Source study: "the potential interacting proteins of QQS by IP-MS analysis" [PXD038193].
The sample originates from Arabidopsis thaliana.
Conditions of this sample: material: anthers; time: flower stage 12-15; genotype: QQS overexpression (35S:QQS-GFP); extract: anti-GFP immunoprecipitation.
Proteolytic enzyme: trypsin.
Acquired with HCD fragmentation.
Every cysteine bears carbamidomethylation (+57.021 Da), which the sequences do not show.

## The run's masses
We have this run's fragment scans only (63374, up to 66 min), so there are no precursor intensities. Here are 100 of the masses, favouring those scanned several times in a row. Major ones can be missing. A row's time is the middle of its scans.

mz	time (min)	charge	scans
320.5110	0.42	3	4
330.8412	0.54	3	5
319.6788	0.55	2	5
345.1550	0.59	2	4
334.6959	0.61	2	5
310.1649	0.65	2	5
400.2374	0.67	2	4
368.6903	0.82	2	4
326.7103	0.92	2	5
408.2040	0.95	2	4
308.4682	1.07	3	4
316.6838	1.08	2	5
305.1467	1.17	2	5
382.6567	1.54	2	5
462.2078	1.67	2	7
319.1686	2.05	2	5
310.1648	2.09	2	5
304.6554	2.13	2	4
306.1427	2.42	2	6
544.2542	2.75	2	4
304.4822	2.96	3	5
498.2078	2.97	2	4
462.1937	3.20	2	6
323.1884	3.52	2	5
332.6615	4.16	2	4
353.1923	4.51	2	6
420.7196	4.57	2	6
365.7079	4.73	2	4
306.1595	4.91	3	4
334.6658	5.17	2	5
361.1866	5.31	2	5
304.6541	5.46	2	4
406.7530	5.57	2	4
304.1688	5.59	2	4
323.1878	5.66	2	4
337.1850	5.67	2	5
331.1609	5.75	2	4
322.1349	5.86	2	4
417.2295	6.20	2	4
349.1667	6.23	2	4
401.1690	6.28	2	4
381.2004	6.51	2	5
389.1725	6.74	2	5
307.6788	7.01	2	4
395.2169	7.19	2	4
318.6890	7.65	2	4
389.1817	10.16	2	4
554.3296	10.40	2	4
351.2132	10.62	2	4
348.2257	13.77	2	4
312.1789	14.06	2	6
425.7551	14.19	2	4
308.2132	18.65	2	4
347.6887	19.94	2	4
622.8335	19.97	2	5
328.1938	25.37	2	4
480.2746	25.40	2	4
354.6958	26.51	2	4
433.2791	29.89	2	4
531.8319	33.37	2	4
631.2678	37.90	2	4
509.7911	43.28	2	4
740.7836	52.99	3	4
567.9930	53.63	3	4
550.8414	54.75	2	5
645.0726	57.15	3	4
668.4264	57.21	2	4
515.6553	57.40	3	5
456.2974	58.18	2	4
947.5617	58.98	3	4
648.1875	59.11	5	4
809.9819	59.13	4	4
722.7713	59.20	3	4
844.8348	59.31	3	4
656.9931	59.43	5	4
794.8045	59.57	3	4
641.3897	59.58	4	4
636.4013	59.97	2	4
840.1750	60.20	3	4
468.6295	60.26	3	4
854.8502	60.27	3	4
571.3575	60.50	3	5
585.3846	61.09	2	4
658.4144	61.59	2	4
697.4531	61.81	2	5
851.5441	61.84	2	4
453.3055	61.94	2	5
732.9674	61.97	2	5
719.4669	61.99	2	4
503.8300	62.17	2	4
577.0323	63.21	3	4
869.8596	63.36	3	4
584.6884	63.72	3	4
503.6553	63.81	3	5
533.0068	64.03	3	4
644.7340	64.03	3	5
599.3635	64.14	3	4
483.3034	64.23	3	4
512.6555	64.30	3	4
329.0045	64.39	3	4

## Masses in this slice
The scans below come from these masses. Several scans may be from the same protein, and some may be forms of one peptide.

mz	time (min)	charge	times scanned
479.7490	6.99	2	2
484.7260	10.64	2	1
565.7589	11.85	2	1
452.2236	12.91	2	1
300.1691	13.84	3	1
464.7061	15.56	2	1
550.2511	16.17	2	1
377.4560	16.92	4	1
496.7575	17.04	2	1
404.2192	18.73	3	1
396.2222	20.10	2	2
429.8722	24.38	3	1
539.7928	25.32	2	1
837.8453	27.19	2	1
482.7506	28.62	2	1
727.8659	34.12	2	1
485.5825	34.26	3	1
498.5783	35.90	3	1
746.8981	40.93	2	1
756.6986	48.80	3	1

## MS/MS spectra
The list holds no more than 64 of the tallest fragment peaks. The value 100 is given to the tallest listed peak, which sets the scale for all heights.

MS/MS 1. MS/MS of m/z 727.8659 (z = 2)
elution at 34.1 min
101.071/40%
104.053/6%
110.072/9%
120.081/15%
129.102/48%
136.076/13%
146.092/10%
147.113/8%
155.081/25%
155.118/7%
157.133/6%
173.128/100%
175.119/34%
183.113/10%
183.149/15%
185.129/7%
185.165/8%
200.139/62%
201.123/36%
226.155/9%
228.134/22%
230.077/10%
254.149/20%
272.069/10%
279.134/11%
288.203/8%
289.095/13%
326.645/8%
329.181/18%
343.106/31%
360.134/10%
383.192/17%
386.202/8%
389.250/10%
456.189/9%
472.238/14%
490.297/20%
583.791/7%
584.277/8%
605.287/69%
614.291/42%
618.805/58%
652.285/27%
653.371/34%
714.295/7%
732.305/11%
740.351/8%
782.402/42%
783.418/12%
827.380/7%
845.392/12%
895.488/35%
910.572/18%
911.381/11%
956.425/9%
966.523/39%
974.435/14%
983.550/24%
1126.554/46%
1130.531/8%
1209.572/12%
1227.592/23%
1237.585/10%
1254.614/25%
Peak labels:
  175.119 y1
  288.203 y2
  389.250 y3
  490.297 y4
  782.402 y6
  895.488 y7
  966.523 y8
  1126.554 y9
  1254.614 y10
  201.123 b2
  329.181 b3
  383.192 y6-NH3^2
  1237.585 y10-NH3
  618.805 y10-H2O^2
  183.113 b2-H2O
  173.128 a2
  157.133 internal-AL-CO
  185.129 internal-AL
  200.139 internal-VQ-CO
  228.134 internal-VQ
  289.095 internal-QC
  360.134 internal-QCA
  101.071 Q immonium
  136.076 Y immonium
Peptide call: TVQCALEYTTLR
Est. probability: 0.99
Alternative assignments: none found
Protein: DNA-directed RNA polymerase II subunit RPB1 (NRPB1, P18616)

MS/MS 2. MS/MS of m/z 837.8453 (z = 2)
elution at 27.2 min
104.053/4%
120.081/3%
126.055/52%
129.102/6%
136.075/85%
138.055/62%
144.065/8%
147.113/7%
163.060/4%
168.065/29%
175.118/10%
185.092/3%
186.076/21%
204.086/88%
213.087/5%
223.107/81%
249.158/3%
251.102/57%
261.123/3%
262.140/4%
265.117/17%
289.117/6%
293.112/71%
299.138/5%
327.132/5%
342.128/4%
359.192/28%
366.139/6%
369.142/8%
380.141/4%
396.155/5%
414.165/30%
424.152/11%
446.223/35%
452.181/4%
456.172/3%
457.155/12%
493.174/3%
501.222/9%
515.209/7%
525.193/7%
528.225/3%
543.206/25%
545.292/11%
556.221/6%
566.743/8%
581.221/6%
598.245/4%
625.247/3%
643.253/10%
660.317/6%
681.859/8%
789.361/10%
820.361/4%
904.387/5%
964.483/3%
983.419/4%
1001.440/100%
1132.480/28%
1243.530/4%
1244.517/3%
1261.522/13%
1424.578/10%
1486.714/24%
Peak labels:
  147.113 y1
  262.140 y2
  359.192 y3
  446.223 y4
  545.292 y5
  660.317 y6
  789.361 y7
  904.387 y8
  1001.440 y9
  501.222 y9^2
  1132.480 y10
  566.743 y10^2
  1261.522 y11
  1424.578 y12
  251.102 b2
  414.165 b3
  543.206 b4
  129.102 y1-H2O
  396.155 b3-H2O
  525.193 b4-H2O
  223.107 a2
  515.209 a4
  185.092 internal-SP
  213.087 internal-PD
  265.117 internal-YE-CO
  293.112 internal-YE
  299.138 internal-YY-CO
  327.132 internal-YY
  342.128 internal-PDE
  424.152 internal-YEM
  456.172 internal-YYE
  457.155 internal-PDED
  556.221 internal-PDEDV
  643.253 internal-PDEDVS
  104.053 M immonium
  136.075 Y immonium
Peptide call: SYYEMPDEDVSPDK
Est. probability: 0.99
Alternative assignments: none found
Protein: DNA-directed RNA polymerase II subunit RPB1 (NRPB1, P18616)

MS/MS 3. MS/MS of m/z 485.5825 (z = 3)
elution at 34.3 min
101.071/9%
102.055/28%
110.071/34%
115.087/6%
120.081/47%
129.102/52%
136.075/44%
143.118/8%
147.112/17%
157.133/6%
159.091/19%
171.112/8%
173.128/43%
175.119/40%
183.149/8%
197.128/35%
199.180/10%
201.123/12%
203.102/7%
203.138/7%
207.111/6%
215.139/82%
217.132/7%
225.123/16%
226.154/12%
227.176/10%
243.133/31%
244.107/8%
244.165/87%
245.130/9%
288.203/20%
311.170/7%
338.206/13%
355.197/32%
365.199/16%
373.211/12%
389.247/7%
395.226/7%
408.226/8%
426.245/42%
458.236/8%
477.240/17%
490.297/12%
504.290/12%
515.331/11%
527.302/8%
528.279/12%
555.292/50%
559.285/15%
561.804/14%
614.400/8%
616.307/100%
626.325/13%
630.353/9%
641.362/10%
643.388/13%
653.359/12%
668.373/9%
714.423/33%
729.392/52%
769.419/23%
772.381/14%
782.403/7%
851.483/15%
The same neutral mass as scan 1, at another charge and at about the same time. Shared peaks include that scan's b2, y1, y2, y3, y4 and y6.
Peak labels:
  175.119 y1
  288.203 y2
  389.247 y3
  490.297 y4
  653.359 y5
  782.403 y6
  201.123 b2
  311.170 b3-H2O
  173.128 a2
  101.071 Q immonium
  102.055 E immonium
  136.075 Y immonium
Peptide call: TVQCALEYTTLR
Est. probability: 0.99
Alternative assignments: none found
Protein: DNA-directed RNA polymerase II subunit RPB1 (NRPB1, P18616)
Likely interfering peptide: EAKPFIEDGVHAQNLIR [z=4] - y4 515.331, y5 643.388, y6 714.423, y7 851.483

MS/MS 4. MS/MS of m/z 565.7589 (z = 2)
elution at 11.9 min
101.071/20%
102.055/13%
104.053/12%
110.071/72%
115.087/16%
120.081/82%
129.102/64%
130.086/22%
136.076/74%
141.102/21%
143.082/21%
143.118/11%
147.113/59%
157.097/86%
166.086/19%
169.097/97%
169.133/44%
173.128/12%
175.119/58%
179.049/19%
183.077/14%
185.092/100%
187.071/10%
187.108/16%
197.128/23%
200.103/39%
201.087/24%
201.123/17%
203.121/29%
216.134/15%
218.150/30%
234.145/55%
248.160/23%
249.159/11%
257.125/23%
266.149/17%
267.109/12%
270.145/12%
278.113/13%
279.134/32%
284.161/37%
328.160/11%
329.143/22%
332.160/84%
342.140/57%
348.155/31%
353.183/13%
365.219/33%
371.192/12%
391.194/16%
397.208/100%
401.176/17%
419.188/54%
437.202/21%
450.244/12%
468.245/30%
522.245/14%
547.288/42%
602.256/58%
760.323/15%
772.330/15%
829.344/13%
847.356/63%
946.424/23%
Peak labels:
  342.140 y3
  602.256 y5
  760.323 y7
  847.356 y8
  946.424 y9
  522.245 y10^2
  185.092 b2
  284.161 b3
  371.192 b4
  187.071 y2-H2O
  829.344 y8-H2O
  266.149 b3-H2O
  353.183 b4-H2O
  157.097 a2
  102.055 E immonium
  110.071 H immonium
  136.076 Y immonium
Peptide call: SPVSGTPYHEG
Est. probability: 0.99
Alternative assignments: none found
Protein: DNA-directed RNA polymerase II subunit RPB1 (NRPB1, P18616)

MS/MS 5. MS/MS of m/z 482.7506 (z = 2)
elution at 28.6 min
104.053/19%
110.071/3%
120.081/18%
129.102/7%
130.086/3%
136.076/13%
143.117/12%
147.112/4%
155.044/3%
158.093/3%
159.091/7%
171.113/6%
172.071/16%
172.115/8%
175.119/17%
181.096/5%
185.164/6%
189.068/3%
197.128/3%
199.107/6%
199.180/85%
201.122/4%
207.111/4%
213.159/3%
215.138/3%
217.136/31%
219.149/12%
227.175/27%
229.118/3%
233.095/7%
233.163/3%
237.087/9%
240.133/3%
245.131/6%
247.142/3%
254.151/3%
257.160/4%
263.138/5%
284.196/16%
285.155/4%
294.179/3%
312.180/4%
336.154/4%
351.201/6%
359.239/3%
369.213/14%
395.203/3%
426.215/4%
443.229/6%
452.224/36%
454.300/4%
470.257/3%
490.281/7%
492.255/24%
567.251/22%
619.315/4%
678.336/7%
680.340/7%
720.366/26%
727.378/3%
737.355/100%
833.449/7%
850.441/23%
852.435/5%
Peak labels:
  175.119 y1
  359.239 y3
  490.281 y4
  619.315 y5
  720.366 y6
  833.449 y7
  245.131 b2
  158.093 y1-NH3
  217.136 a2
  104.053 M immonium
Peptide call: MLTEMALR
Est. probability: 0.95
Alternative assignments: none found
Protein: DNA-directed RNA polymerase II subunit RPB1 (NRPB1, P18616)

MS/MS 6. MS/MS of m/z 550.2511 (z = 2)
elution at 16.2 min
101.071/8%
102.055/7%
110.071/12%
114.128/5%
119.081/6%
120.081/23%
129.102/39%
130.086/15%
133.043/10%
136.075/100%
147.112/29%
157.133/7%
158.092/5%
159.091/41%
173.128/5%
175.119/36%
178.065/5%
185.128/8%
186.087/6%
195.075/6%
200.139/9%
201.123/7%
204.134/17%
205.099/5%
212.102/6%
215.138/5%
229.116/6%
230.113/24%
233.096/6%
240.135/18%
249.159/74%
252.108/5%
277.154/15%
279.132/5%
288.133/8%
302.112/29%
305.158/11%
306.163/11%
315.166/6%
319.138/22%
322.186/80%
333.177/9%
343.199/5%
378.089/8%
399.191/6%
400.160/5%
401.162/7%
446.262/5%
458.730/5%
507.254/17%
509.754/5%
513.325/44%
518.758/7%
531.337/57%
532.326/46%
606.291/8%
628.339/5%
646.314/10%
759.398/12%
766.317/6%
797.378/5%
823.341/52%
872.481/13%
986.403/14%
Peak labels:
  147.112 y1
  204.134 y2
  333.177 y3
  446.262 y4
  606.291 y5
  766.317 y6
  823.341 y7
  986.403 y8
  277.154 b2
  129.102 y1-H2O
  130.086 y1-NH3
  315.166 y3-H2O
  249.159 a2
  378.089 internal-GCC
  102.055 E immonium
  133.043 C(cam) immonium
  136.075 Y immonium
Peptide call: LYGCCIEGK
Est. probability: 0.99
Alternative assignments: none found
Protein: Probable LRR receptor-like serine/threonine-protein kinase At1g53430 (At1g53430, C0LGG8) (or a close relative)

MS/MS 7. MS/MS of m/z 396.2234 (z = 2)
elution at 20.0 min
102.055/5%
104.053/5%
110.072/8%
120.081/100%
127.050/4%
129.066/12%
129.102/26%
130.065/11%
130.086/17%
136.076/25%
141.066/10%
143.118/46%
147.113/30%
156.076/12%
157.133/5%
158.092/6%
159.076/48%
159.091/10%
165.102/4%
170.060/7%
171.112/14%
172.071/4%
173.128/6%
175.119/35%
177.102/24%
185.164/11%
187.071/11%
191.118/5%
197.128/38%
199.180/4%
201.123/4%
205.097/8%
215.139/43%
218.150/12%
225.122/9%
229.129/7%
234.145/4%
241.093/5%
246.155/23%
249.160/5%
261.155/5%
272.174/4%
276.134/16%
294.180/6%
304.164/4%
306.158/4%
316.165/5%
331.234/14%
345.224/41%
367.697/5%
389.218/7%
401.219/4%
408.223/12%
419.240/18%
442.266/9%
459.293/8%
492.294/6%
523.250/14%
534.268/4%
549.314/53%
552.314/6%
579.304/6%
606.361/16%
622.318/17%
Peak labels:
  175.119 y1
  246.155 y2
  345.224 y3
  492.294 y4
  549.314 y5
  158.092 y1-NH3
  229.129 y2-NH3
  225.122 b2-H2O
  102.055 a1
  215.139 a2
  304.164 internal-GFV
  120.081 F immonium
Peptide call: EIGFVAR
Est. probability: 0.90
Alternative assignments: none found
Protein: Protein AUXIN RESPONSE 4 (AXR4, Q9FZ33)

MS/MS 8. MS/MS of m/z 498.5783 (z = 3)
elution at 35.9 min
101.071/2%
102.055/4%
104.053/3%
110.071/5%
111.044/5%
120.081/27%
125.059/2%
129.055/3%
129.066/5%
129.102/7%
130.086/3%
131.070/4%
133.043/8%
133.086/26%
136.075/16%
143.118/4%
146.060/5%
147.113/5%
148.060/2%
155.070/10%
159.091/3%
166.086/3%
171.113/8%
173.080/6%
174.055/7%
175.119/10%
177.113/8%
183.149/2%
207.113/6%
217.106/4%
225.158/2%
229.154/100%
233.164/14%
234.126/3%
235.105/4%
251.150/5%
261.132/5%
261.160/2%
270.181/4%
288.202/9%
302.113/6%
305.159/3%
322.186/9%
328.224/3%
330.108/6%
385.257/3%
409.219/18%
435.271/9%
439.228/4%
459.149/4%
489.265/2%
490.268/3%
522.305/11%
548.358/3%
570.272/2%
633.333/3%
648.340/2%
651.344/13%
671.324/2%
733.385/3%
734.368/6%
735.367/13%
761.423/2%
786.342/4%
Peak labels:
  175.119 y1
  439.228 y3
  570.272 y4
  786.342 y6
  251.150 b2
  322.186 b3
  435.271 b4
  548.358 b5
  104.053 M immonium
  110.071 H immonium
  133.043 C(cam) immonium
  136.075 Y immonium
Peptide call: HLAILCDTMTYR
Est. probability: 0.90
Alternative assignments: none found
Protein: DNA-directed RNA polymerase II subunit RPB1 (NRPB1, P18616)

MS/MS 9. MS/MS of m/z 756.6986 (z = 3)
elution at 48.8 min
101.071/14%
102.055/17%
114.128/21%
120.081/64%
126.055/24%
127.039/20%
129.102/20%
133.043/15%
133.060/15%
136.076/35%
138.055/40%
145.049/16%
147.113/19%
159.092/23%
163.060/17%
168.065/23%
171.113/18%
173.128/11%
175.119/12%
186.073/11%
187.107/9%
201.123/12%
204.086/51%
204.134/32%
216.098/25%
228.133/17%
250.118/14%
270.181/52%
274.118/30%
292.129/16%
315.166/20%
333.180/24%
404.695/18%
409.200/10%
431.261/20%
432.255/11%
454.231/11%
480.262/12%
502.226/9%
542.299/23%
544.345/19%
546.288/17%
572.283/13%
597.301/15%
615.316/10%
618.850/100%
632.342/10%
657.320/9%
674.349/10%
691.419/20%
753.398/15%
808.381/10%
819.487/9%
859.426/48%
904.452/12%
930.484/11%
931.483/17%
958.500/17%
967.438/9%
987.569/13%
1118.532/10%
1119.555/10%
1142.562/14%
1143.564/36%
Peak labels:
  147.113 y1
  204.134 y2
  333.180 y3
  546.288 y5
  674.349 y6
  859.426 y8
  958.500 y9
  1118.532 y10
  292.129 b3
  632.342 b6
  129.102 y1-H2O
  187.107 y2-NH3
  315.166 y3-H2O
  657.320 y6-NH3
  274.118 b3-H2O
  502.226 b5-NH3
  615.316 b6-NH3
  101.071 Q immonium
  102.055 E immonium
  120.081 F immonium
  133.043 C(cam) immonium
Peptide call: GSFINISQMTACVGQQNVEGK
Est. probability: 0.99
Alternative assignments: none found
Protein: DNA-directed RNA polymerase II subunit RPB1 (NRPB1, P18616)

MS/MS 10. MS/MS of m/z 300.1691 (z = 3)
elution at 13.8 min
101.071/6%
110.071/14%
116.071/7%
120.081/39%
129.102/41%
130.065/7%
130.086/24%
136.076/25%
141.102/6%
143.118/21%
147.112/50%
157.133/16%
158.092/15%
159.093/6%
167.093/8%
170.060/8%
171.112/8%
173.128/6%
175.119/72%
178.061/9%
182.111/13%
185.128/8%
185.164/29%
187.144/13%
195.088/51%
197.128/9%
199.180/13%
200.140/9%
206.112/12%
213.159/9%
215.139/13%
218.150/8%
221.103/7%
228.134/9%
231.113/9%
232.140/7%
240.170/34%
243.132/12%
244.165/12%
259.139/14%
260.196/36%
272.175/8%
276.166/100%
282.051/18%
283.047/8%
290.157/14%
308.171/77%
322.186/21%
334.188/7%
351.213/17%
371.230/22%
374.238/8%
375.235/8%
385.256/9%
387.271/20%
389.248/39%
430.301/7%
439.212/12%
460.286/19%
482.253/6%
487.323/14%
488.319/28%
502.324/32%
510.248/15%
Peak labels:
  175.119 y1
  276.166 y2
  389.248 y3
  460.286 y4
  195.088 b2
  308.171 b3
  439.212 b4
  510.248 b5
  158.092 y1-NH3
  259.139 y2-NH3
  290.157 b3-H2O
  167.093 a2
  482.253 a5
  110.071 H immonium
Peptide call: GHLMAITR
Est. probability: 0.99
Alternative assignments: none found
Protein: DNA-directed RNA polymerase II subunit RPB1 (NRPB1, P18616)

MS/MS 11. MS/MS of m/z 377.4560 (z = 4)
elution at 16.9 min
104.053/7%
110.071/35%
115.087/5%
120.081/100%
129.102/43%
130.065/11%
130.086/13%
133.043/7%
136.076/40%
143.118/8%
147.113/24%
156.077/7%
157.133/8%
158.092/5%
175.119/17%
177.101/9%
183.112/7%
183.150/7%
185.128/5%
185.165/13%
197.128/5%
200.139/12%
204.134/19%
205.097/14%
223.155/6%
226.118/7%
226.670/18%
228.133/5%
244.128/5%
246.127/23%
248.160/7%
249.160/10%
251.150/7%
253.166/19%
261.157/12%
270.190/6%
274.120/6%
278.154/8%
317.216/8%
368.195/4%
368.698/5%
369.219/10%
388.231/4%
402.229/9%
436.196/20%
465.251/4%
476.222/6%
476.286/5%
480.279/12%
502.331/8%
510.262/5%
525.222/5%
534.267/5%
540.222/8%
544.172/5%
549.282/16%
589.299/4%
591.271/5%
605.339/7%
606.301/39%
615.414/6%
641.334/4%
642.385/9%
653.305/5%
Peak labels:
  147.113 y1
  261.157 y2
  591.271 y6
  465.251 y13^3
  270.190 b2
  402.229 b7^2
  129.102 y1-H2O
  130.086 y1-NH3
  244.128 y2-NH3
  253.166 b2-NH3
  175.119 b3-H2O^2
  110.071 H immonium
Peptide call: LRPLDAHLAGSDNK
Est. probability: 0.90
Alternative assignments: none found
Protein: Dem-like protein (At4g33400, Q9SZB7)

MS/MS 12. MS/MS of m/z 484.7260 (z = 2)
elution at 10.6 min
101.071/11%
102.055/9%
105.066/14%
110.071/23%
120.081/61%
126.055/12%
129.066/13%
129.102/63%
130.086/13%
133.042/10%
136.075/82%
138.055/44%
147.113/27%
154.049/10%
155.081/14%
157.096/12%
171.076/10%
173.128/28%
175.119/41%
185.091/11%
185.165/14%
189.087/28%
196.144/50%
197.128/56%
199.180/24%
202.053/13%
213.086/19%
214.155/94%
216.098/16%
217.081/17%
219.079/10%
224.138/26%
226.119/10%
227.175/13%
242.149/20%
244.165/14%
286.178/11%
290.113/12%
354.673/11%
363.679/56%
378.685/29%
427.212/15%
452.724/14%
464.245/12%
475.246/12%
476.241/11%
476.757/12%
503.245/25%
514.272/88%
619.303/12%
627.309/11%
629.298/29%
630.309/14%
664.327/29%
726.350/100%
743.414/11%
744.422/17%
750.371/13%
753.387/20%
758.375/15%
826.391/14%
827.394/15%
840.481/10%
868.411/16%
Peak labels:
  147.113 y1
  750.371 y6
  219.079 b2
  129.102 y1-H2O
  130.086 y1-NH3
  155.081 b2-CH4SO
  452.724 precursor-CH4SO^2
  102.055 E immonium
Peptide call: AM[Oxidation]EDIM[Oxidation]VK
Est. probability: 0.90
Alternative assignments: none found
Protein: DNA-directed RNA polymerase II subunit RPB1 (NRPB1, P18616)

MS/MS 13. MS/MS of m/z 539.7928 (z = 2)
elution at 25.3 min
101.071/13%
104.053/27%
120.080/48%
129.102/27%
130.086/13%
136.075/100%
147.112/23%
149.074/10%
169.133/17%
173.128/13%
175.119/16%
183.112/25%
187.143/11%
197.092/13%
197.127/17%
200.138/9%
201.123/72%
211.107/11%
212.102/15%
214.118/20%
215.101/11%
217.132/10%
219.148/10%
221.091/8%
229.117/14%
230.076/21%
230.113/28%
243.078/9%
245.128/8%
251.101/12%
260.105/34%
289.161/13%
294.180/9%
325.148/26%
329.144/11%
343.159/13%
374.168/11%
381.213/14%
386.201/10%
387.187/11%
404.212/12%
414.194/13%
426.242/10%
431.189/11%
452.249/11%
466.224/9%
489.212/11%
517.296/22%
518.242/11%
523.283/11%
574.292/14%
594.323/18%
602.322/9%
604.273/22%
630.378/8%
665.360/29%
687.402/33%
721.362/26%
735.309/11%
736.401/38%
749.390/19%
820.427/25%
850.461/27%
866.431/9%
Peak labels:
  147.112 y1
  404.212 y3
  517.296 y4
  630.378 y5
  687.402 y6
  850.461 y7
  229.117 b2
  129.102 y1-H2O
  130.086 y1-NH3
  386.201 y3-H2O
  387.187 y3-NH3
  211.107 b2-H2O
  374.168 b3-H2O
  431.189 b4-H2O
  201.123 a2
  101.071 Q immonium
  136.075 Y immonium
Peptide call: EVYGLIQEK
Est. probability: 0.99
Alternative assignments: none found
Protein: Protein AUXIN RESPONSE 4 (AXR4, Q9FZ33)

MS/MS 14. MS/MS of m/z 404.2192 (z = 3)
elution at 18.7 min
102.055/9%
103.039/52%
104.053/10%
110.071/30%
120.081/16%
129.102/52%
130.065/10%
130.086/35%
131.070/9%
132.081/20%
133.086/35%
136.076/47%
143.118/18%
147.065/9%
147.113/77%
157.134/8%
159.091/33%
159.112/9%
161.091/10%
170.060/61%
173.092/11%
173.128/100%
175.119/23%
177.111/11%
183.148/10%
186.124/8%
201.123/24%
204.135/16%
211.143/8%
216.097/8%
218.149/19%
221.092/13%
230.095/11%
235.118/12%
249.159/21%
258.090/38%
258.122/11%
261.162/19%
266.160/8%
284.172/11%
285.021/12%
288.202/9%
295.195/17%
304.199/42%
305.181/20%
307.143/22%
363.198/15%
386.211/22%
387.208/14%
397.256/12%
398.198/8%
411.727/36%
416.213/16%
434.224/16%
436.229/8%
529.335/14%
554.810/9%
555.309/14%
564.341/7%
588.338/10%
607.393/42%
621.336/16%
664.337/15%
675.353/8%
Peak labels:
  147.113 y1
  204.135 y2
  305.181 y3
  434.224 y4
  436.229 b4
  664.337 b6
  129.102 y1-H2O
  130.086 y1-NH3
  186.124 y2-H2O
  416.213 y4-H2O
  143.118 a2
  102.055 E immonium
  110.071 H immonium
Peptide call: GIHQLDIETGK
Est. probability: 0.99
Alternative assignments: none found
Protein: Dem-like protein (At4g33400, Q9SZB7)

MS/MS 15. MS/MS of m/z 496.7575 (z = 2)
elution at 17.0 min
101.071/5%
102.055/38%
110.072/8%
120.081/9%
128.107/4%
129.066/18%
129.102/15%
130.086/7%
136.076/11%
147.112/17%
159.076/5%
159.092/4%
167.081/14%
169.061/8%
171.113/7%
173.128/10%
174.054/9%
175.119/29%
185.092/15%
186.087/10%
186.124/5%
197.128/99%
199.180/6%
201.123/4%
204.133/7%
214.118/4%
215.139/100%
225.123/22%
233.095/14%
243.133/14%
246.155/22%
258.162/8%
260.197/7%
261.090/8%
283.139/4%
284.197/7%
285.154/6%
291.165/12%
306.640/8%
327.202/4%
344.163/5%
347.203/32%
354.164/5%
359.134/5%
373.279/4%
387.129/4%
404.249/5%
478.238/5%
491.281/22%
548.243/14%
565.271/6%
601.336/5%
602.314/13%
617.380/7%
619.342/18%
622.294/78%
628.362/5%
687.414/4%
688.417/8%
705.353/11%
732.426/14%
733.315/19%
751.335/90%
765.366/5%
Peak labels:
  147.112 y1
  291.165 y3
  404.249 y4
  491.281 y5
  619.342 y6
  732.426 y7
  261.090 b2
  129.102 y1-H2O
  130.086 y1-NH3
  602.314 y6-NH3
  102.055 a1
  233.095 a2
  101.071 Q immonium
Peptide call: EMIQSLGSK
Est. probability: 0.99
Alternative assignments: none found
Protein: Protein AUXIN RESPONSE 4 (AXR4, Q9FZ33)

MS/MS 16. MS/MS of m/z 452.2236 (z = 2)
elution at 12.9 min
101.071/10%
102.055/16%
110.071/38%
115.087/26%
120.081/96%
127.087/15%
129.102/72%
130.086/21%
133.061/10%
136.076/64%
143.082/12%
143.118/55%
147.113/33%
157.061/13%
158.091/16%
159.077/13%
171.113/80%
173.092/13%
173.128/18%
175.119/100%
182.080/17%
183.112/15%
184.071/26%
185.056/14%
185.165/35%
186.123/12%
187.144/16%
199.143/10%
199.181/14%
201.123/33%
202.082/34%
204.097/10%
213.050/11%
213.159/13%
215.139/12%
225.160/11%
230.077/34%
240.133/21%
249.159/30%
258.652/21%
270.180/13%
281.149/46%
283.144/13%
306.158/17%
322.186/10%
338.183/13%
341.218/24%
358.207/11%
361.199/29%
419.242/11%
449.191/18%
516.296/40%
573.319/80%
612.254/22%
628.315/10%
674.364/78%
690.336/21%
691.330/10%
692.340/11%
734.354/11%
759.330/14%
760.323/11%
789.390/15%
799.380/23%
Peak labels:
  175.119 y1
  306.158 y2
  419.242 y3
  516.296 y4
  258.652 y4^2
  573.319 y5
  674.364 y6
  789.390 y7
  230.077 b2
  158.091 y1-NH3
  213.050 b2-NH3
  202.082 a2
Peptide call: NDTGPLMR
Est. probability: 0.99
Alternative assignments: none found
Protein: DNA-directed RNA polymerase II subunit RPB1 (NRPB1, P18616)

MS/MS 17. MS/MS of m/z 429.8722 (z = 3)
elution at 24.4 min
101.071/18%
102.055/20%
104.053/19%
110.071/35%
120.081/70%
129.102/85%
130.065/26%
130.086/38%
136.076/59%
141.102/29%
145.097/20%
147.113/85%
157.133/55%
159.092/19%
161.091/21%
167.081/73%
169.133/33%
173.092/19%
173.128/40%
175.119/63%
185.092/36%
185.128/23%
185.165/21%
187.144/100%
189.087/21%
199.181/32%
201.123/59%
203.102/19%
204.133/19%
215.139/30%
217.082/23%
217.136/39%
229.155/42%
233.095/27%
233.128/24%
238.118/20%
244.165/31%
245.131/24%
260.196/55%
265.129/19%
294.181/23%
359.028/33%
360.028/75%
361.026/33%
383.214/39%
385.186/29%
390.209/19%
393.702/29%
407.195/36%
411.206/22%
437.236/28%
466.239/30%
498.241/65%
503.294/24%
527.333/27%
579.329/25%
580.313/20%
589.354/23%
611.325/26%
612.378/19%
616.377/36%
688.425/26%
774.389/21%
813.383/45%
Peak labels:
  175.119 y1
  383.214 y3
  498.241 y4
  611.325 y5
  813.383 y7
  407.195 y7^2
  102.055 a1
  233.095 a2
  104.053 M immonium
  110.071 H immonium
Peptide call: EMTLSDIDAHR
Est. probability: 0.99
Alternative assignments: none found
Protein: Protein AUXIN RESPONSE 4 (AXR4, Q9FZ33)

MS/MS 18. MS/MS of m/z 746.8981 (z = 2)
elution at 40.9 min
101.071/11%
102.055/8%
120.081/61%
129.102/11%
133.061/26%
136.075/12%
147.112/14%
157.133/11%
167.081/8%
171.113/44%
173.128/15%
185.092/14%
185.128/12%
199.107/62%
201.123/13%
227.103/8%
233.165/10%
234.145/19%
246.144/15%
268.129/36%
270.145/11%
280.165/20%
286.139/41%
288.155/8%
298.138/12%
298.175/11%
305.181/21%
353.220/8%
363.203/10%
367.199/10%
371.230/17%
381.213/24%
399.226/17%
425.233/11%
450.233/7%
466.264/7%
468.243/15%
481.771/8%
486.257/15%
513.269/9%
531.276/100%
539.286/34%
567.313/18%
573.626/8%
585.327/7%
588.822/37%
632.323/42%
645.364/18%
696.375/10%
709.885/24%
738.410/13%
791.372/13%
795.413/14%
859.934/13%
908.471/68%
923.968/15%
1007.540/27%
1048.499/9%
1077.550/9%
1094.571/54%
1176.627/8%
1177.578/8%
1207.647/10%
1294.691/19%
Peak labels:
  147.112 y1
  234.145 y2
  305.181 y3
  531.276 y5
  632.323 y6
  908.471 y8
  1007.540 y9
  1094.571 y10
  1207.647 y11
  1294.691 y12
  696.375 y13^2
  199.107 b2
  286.139 b3
  399.226 b4
  486.257 b5
  585.327 b6
  129.102 y1-H2O
  288.155 y3-NH3
  513.269 y5-H2O
  1077.550 y10-NH3
  268.129 b3-H2O
  381.213 b4-H2O
  468.243 b5-H2O
  567.313 b6-H2O
  171.113 a2
  371.230 a4
  167.081 internal-PS-H2O
  173.128 internal-SL-CO
  185.092 internal-PS
  201.123 internal-SL
  227.103 internal-PE
  280.165 internal-PSL-H2O
  298.138 internal-PEA
  298.175 internal-PSL
  102.055 E immonium
  136.075 Y immonium
Peptide call: TPSLSVYLTPEASK
Est. probability: 0.99
Alternative assignments: none found
Protein: DNA-directed RNA polymerase II subunit RPB1 (NRPB1, P18616)

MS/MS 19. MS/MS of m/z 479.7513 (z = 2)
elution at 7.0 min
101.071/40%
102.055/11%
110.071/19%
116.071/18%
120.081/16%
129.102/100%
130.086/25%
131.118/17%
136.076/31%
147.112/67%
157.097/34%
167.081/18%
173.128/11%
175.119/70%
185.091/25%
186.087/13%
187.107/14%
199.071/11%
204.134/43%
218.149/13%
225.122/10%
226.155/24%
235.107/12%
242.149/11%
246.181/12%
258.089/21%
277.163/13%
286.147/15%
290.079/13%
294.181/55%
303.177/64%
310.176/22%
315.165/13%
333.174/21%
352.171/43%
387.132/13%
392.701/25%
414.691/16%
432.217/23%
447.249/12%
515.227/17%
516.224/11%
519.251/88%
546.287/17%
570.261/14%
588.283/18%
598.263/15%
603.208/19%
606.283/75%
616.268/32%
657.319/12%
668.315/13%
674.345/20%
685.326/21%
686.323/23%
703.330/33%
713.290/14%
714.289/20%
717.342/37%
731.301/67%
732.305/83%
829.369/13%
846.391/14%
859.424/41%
Against scan 9, this peptide measures about 1309.59 Da lighter. Shared peaks include scan 9's y1, y2, y3, y5, y6 and y8.
Peak labels:
  147.112 y1
  204.134 y2
  333.174 y3
  546.287 y5
  674.345 y6
  859.424 y8
  157.097 b2
  130.086 y1-NH3
  187.107 y2-NH3
  315.165 y3-H2O
  657.319 y6-NH3
  392.701 y7-H2O^2
  129.102 a2
  101.071 Q immonium
  102.055 E immonium
Peptide call: VGQQNVEGK
Est. probability: 0.99
Alternative assignments: none found
Protein: DNA-directed RNA polymerase II subunit RPB1 (NRPB1, P18616)

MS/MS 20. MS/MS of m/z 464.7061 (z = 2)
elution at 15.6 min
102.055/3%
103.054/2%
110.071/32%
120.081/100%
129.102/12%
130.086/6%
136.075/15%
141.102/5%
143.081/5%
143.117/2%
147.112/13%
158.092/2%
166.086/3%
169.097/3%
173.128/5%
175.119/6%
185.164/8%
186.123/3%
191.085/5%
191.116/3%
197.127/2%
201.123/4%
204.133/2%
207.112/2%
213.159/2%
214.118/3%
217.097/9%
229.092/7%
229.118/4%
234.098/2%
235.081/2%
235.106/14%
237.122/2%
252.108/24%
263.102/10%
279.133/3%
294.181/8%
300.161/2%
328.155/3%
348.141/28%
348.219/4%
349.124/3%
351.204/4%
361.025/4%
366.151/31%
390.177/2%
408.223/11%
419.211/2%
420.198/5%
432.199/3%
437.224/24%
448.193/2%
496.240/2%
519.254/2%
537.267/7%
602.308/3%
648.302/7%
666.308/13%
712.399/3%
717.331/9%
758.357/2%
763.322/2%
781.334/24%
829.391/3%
Peak labels:
  147.112 y1
  294.181 y2
  351.204 y3
  408.223 y4
  537.267 y5
  666.308 y6
  781.334 y7
  263.102 b2
  129.102 y1-H2O
  130.086 y1-NH3
  519.254 y5-H2O
  648.302 y6-H2O
  763.322 y7-H2O
  235.106 a2
  102.055 E immonium
  120.081 F immonium
Peptide call: FDEEGGFK
Est. probability: 0.99
Alternative assignments: none found
Protein: DNA-directed RNA polymerase II subunit RPB1 (NRPB1, P18616)

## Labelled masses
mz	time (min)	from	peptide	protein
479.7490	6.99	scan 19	VGQQNVEGK	NRPB1
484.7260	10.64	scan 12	AM[Oxidation]EDIM[Oxidation]VK	NRPB1
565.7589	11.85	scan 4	SPVSGTPYHEG	NRPB1
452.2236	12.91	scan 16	NDTGPLMR	NRPB1
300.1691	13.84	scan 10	GHLMAITR	NRPB1
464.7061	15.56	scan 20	FDEEGGFK	NRPB1
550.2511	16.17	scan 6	LYGCCIEGK	At1g53430 (or a close relative)
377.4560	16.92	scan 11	LRPLDAHLAGSDNK	Dem-like protein (Q9SZB7)
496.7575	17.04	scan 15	EMIQSLGSK	AXR4
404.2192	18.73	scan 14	GIHQLDIETGK	Dem-like protein (Q9SZB7)
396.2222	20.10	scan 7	EIGFVAR	AXR4
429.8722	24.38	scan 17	EMTLSDIDAHR	AXR4
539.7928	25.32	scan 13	EVYGLIQEK	AXR4
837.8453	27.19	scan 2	SYYEMPDEDVSPDK	NRPB1
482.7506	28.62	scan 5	MLTEMALR	NRPB1
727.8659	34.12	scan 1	TVQCALEYTTLR	NRPB1
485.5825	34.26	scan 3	TVQCALEYTTLR	NRPB1
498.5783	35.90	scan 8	HLAILCDTMTYR	NRPB1
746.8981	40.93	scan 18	TPSLSVYLTPEASK	NRPB1
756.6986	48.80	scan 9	GSFINISQMTACVGQQNVEGK	NRPB1

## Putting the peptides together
- Scans 1, 2, 3, 4, 5, 8, 9, 10, 12, 16, 18, 19 and 20: 12 peptides of DNA-directed RNA polymerase II subunit RPB1 (NRPB1, P18616). These scans cover residues 772-792, 863-870, 1133-1146, 1153-1164, 1192-1205, 1288-1295, 1313-1320, 1388-1407, 1413-1420 and 1495-1505 of its 1839 residues.
- Scans 7, 13, 15 and 17: 4 peptides of Protein AUXIN RESPONSE 4 (AXR4, Q9FZ33). These scans cover residues 135-143, 170-176, 179-187 and 313-323 of its 473 residues.
- Scans 11 and 14: 2 peptides of Dem-like protein (At4g33400, Q9SZB7). These scans cover residues 345-355 and 531-544 of its 645 residues.